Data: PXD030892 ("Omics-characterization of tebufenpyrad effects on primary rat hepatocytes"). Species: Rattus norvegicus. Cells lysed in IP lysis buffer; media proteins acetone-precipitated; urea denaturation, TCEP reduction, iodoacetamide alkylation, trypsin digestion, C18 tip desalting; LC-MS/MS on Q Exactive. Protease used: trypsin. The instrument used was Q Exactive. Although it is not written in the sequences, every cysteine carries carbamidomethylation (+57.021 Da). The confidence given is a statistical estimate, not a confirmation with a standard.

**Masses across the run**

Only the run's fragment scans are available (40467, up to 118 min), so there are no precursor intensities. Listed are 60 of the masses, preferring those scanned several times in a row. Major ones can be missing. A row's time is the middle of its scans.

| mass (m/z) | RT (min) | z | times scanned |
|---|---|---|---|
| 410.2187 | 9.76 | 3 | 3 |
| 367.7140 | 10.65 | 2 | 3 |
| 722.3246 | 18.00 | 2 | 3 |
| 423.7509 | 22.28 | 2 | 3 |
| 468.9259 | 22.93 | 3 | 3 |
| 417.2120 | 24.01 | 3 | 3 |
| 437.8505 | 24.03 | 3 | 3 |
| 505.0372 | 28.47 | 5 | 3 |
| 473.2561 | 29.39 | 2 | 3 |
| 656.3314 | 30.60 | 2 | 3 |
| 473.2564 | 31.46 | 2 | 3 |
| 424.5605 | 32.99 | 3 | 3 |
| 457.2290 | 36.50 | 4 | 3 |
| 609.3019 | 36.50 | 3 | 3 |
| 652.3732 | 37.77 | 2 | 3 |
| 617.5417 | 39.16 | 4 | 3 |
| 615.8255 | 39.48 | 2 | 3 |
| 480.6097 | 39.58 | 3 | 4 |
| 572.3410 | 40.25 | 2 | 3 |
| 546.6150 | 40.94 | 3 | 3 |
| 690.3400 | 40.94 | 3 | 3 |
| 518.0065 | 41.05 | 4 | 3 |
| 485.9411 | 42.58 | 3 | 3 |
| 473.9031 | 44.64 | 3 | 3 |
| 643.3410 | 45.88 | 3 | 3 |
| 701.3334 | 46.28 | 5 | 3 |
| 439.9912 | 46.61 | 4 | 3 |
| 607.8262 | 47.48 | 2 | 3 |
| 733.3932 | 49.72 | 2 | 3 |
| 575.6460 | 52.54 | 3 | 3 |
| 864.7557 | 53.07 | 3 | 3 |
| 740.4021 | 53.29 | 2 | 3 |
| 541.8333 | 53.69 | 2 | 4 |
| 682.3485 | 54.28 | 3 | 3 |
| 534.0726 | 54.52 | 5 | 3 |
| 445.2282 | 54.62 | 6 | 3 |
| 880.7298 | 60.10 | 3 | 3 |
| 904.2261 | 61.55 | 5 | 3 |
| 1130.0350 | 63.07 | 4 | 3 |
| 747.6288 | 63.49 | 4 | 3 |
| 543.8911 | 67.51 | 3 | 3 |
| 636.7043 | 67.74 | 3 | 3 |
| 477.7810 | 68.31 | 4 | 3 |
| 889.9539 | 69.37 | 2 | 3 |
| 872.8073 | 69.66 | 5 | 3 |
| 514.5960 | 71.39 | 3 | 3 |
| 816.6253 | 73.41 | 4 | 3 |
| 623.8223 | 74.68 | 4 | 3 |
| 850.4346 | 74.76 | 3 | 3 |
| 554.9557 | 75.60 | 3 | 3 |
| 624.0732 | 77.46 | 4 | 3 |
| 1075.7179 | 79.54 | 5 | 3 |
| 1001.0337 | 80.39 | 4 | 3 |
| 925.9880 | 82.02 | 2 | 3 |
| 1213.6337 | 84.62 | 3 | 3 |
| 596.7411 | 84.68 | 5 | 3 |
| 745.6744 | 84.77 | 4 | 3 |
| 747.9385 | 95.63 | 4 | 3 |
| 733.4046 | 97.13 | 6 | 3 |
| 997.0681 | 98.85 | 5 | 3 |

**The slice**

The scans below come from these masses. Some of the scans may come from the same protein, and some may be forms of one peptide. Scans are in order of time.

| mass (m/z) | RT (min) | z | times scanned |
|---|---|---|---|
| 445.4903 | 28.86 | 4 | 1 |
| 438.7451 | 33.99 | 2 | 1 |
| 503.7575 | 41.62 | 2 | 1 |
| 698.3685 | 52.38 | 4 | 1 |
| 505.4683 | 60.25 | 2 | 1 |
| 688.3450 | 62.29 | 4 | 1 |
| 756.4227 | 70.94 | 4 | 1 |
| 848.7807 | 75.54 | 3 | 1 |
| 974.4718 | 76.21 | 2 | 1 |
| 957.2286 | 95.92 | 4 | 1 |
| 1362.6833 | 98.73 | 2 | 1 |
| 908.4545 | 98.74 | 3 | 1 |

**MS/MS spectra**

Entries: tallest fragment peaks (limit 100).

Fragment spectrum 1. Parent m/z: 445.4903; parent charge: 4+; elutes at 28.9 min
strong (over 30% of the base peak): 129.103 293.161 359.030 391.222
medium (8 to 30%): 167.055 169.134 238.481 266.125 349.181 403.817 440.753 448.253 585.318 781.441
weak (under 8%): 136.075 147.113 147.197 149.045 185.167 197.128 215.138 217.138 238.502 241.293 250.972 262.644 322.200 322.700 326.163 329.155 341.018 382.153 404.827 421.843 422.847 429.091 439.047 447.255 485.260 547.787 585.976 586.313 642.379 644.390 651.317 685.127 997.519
Proposed sequence: AGHFDKEIVPVHVSSR picked at isotope +1
Probability: 90%
Matched peaks: {"b3+": 266.125, "y5++": 293.161, "y3+": 349.181, "y7++": 391.222, "y8++": 440.753, "y4+": 448.253, "b10++": 547.787, "y5+": 585.318, "y7+": 781.441, "b9+": 997.519}

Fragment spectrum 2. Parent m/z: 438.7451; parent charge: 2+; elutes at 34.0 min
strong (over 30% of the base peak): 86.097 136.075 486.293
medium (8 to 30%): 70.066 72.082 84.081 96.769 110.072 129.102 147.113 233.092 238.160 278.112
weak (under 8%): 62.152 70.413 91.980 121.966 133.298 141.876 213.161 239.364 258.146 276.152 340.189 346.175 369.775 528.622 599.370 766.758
Proposed sequence: YNLPLEK
Probability: 90%
Matched peaks: {"imm. P": 70.066, "imm. K-NH3": 84.081, "imm. L/I": 86.097, "y1-H2O+": 129.102, "imm. Y": 136.075, "y1+": 147.113, "y2-H2O+": 258.146, "y2+": 276.152, "b2+": 278.112, "y4+": 486.293, "y5+": 599.370}

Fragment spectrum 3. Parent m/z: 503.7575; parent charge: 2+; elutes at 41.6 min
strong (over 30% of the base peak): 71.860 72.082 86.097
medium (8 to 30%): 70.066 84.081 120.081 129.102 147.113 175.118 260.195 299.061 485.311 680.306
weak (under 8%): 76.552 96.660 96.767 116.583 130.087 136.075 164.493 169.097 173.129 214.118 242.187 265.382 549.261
Proposed sequence: VNLMECLK
Probability: 99%
Matched peaks: {"imm. V": 72.082, "imm. K-NH3": 84.081, "imm. L/I": 86.097, "y1-H2O+": 129.102, "y1-NH3+": 130.087, "y1+": 147.113, "b2+": 214.118, "y2-H2O+": 242.187, "y2+": 260.195, "y4+": 549.261, "y5+": 680.306}

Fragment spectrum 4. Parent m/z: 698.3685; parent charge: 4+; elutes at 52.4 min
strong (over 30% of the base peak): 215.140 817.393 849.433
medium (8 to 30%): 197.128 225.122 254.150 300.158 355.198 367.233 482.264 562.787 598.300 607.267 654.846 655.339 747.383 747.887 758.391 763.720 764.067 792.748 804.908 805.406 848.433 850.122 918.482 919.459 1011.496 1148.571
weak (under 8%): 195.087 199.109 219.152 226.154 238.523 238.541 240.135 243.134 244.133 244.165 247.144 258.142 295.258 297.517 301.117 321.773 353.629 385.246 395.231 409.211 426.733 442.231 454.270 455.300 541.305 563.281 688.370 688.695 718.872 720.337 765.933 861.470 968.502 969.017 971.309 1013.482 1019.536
Proposed sequence: ELGLSPEKVNIDGGAIALGHPLGASGCR picked at isotope +2
Probability: 95%
Matched peaks: {"internal-GH": 195.087, "a2+": 215.140, "b2-H2O+": 225.122, "b2+": 243.134, "b3+": 300.158, "internal-DGGA": 301.117, "internal-PEK": 355.198, "b4-H2O+": 395.231, "y8++": 409.211, "internal-SPEK": 442.231, "internal-PEKV": 454.270, "internal-KVNI": 455.300, "b5-H2O+": 482.264, "y11++": 562.787, "y12++": 598.300, "y6+": 607.267, "y13++": 654.846, "y21+++": 688.370, "y15++": 718.872, "y7+": 720.337, "y16++": 747.383, "y16++ iso1": 747.887, "y23+++": 763.720, "y24+++": 792.748, "y17++": 804.908, "y17++ iso1": 805.406, "y8+": 817.393, "y26+++": 849.433, "y10+": 1011.496}

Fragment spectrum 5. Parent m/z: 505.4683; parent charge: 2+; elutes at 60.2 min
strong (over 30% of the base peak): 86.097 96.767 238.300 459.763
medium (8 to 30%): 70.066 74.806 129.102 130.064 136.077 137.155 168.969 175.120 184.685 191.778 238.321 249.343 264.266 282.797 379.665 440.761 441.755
Proposed sequence: no reliable match

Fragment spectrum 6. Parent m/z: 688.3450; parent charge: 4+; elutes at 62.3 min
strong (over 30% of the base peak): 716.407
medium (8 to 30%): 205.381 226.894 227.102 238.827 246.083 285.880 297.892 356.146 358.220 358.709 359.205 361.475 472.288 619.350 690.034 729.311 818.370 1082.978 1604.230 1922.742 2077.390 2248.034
Proposed sequence: AVPEEMELAKEEKCEFLPFLSPR picked at isotope +1
Probability: 60%
Matched peaks: {"internal-PE": 227.102, "internal-PEE": 356.146, "y6++": 358.709, "y3+": 359.205, "y4+": 472.288, "y5+": 619.350, "y6+": 716.407, "internal-PEEMEL": 729.311}

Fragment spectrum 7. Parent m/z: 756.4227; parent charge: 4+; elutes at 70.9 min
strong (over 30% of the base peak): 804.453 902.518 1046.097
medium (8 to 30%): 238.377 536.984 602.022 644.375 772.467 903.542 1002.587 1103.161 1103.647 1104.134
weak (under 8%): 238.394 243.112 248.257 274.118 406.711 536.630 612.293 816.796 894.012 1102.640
Proposed sequence: TAIGSFNGALSTVPVHNLGTTVIKEVLQR
Probability: 90%
Matched peaks: {"y16+++": 602.022, "y5+": 644.375, "y6+": 772.467, "y14++": 804.453, "y16-NH3++": 894.012, "y16++": 902.518, "y18++": 1002.587, "y19++": 1046.097, "y20++": 1102.640}

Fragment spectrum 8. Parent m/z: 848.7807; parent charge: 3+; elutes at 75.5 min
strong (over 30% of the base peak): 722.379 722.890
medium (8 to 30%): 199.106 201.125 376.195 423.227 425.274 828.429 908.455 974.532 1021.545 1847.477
Proposed sequence: DIDKIISWQPPEVIQQYLSGGR picked at isotope +2
Probability: 55%
Competing matches: DIDKIISWQ(+0.98)PPEVIQQYLSGGR picked at isotope +1 (5%)
Deamidation and a 13C precursor both add about 1 Da.
Matched peaks, taking the likeliest candidate: {"a2+": 201.125, "y4+": 376.195, "internal-PPEV": 423.227, "y13++": 722.379, "y8+": 908.455, "y9+": 1021.545}

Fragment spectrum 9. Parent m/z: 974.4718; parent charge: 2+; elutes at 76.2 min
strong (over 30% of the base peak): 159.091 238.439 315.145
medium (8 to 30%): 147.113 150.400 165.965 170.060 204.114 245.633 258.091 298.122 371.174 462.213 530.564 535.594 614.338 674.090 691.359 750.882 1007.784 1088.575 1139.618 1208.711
Proposed sequence: WQFMSEGSDVGFGIFLK
Probability: 85%
Matched peaks: {"y1+": 147.113, "imm. W": 159.091, "b2-NH3+": 298.122, "b2+": 315.145, "b3+": 462.213, "y11+": 1139.618}

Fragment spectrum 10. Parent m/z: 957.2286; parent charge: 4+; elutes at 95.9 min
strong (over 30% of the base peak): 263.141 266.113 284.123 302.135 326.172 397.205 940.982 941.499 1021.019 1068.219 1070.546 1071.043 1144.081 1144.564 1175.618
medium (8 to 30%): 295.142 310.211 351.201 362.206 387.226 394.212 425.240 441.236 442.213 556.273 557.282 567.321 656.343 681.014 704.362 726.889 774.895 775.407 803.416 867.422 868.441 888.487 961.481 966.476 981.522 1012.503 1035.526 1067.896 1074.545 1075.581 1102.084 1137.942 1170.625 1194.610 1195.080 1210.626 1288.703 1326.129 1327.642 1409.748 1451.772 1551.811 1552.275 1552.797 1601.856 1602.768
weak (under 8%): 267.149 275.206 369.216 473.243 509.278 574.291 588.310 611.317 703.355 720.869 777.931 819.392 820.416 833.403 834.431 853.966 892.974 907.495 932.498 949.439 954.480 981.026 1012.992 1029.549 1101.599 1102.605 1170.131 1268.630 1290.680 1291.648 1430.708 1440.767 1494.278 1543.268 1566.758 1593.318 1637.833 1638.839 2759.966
Proposed sequence: YVVFFFYPLDFTFVCPTEIIAFSDRAEEFKK
Probability: 99%
Matched peaks: {"b2+": 263.141, "y2+": 275.206, "internal-PLD": 326.172, "b3+": 362.206, "internal-VFF": 394.212, "internal-PTEI": 441.236, "internal-FFF": 442.213, "internal-PLDF": 473.243, "b4+": 509.278, "internal-PLDFT": 574.291, "b5+": 656.343, "y17+++": 681.014, "y12++": 720.869, "b6+": 803.416, "y7+": 907.495, "y16++": 940.982, "b7+": 966.476, "y17-NH3++": 1012.503, "y17++": 1021.019, "y18++": 1070.546, "y18++ iso1": 1071.043, "y19++": 1144.081, "y20++": 1194.610, "b10+": 1291.648, "y11+": 1327.642, "y24++": 1430.708, "y12+": 1440.767}

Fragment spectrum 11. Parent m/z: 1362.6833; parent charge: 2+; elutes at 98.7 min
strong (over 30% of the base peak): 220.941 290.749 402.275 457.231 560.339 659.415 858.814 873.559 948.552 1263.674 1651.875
Proposed sequence: AGWSLEDVDVFEINEAFAAVSAAIAK picked at isotope +1
Probability: 60%
Matched peaks: {"y4+": 402.275, "internal-LEDV": 457.231, "y6+": 560.339, "y7+": 659.415, "y10+": 948.552, "y16+": 1651.875}

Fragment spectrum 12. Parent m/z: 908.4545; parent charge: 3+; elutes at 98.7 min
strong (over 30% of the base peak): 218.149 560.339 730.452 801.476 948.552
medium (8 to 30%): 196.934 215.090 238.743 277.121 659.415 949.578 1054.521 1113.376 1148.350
Proposed sequence: AGWSLEDVDVFEINEAFAAVSAAIAK
Probability: 60%
Matched peaks: {"y2+": 218.149, "y6+": 560.339, "y7+": 659.415, "y8+": 730.452, "y9+": 801.476, "y10+": 948.552}

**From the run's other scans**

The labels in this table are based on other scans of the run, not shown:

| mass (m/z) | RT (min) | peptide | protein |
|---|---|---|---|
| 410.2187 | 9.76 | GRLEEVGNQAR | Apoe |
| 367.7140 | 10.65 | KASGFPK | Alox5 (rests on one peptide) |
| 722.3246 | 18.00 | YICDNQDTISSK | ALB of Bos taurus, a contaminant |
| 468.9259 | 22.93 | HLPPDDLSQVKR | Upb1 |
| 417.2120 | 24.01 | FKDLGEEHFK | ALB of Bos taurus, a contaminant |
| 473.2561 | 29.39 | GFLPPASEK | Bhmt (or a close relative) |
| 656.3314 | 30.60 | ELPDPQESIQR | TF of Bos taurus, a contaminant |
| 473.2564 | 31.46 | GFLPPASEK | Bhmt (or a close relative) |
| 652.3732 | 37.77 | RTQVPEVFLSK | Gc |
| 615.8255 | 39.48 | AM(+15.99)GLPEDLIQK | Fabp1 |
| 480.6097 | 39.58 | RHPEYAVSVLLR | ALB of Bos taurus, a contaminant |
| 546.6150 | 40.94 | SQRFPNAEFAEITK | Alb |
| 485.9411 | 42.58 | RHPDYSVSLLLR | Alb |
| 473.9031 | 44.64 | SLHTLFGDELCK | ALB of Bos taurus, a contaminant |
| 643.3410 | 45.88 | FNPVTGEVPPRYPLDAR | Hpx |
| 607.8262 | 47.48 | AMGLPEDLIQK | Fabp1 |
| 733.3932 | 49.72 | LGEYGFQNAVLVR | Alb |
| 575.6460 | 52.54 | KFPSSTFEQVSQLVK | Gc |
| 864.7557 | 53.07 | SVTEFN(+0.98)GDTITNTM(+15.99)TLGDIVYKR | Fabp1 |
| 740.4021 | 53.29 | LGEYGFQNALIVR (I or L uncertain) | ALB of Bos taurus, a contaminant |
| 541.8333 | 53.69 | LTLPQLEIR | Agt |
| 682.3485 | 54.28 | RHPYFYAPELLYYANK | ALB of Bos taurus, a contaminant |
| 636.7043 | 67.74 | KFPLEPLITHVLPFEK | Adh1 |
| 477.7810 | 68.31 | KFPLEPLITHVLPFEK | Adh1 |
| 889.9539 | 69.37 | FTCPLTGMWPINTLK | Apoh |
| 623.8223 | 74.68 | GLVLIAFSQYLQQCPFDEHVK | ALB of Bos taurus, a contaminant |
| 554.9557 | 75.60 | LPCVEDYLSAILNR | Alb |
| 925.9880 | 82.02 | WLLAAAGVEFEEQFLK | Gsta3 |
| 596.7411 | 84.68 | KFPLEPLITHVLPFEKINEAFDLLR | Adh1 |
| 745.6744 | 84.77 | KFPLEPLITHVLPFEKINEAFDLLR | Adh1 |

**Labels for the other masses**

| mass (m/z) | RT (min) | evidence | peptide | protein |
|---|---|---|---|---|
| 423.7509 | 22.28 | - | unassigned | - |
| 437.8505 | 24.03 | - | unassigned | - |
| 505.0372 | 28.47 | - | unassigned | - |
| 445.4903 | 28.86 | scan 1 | AGHFDKEIVPVHVSSR picked at isotope +1 | Acat2 |
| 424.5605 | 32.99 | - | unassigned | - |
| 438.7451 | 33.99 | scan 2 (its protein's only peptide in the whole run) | YNLPLEK | Mug2 (rests on one peptide) |
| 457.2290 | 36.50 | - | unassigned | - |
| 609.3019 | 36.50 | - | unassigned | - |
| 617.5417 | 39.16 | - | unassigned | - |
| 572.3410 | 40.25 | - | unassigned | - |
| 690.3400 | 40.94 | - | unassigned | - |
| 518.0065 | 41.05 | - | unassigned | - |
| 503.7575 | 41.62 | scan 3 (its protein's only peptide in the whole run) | VNLMECLK | Dsc2 (rests on one peptide) |
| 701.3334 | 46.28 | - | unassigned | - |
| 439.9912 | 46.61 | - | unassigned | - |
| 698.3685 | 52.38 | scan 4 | ELGLSPEKVNIDGGAIALGHPLGASGCR picked at isotope +2 | Acat2 |
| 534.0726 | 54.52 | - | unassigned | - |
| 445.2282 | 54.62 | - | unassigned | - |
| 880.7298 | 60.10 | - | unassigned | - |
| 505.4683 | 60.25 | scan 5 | unassigned | - |
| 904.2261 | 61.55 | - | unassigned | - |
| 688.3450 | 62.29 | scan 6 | AVPEEMELAKEEKCEFLPFLSPR picked at isotope +1 (uncertain) | Dpyd, if the peptide is right |
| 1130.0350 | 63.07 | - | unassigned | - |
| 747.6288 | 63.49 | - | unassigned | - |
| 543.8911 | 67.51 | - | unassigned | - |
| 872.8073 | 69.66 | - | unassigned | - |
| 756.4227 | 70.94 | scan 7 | TAIGSFNGALSTVPVHNLGTTVIKEVLQR | Acat2 |
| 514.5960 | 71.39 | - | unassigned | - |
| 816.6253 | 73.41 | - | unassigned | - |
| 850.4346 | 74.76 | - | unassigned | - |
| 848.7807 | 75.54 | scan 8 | DIDKIISWQPPEVIQQYLSGGR picked at isotope +2 (uncertain) | Sec14l2, if the peptide is right |
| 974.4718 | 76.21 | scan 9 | WQFMSEGSDVGFGIFLK | Sec14l2 |
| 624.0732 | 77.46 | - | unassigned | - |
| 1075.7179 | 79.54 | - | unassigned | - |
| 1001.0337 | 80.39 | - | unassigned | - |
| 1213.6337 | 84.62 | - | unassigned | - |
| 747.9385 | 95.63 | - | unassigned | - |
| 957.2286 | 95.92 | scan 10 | YVVFFFYPLDFTFVCPTEIIAFSDRAEEFKK | Prdx1 |
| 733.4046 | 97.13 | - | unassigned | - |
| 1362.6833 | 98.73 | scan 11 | AGWSLEDVDVFEINEAFAAVSAAIAK picked at isotope +1 (uncertain) | Acat2, if the peptide is right |
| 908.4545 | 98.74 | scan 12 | AGWSLEDVDVFEINEAFAAVSAAIAK (uncertain) | Acat2, if the peptide is right |
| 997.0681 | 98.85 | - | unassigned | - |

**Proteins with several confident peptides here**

- Scans 1, 4 and 7: 3 peptides of Acetyl-CoA acetyltransferase, cytosolic (Acat2, Q5XI22). These scans cover residues 16-44, 195-210 and 334-361 of its 397 residues. Scans 11 and 12 may belong here too.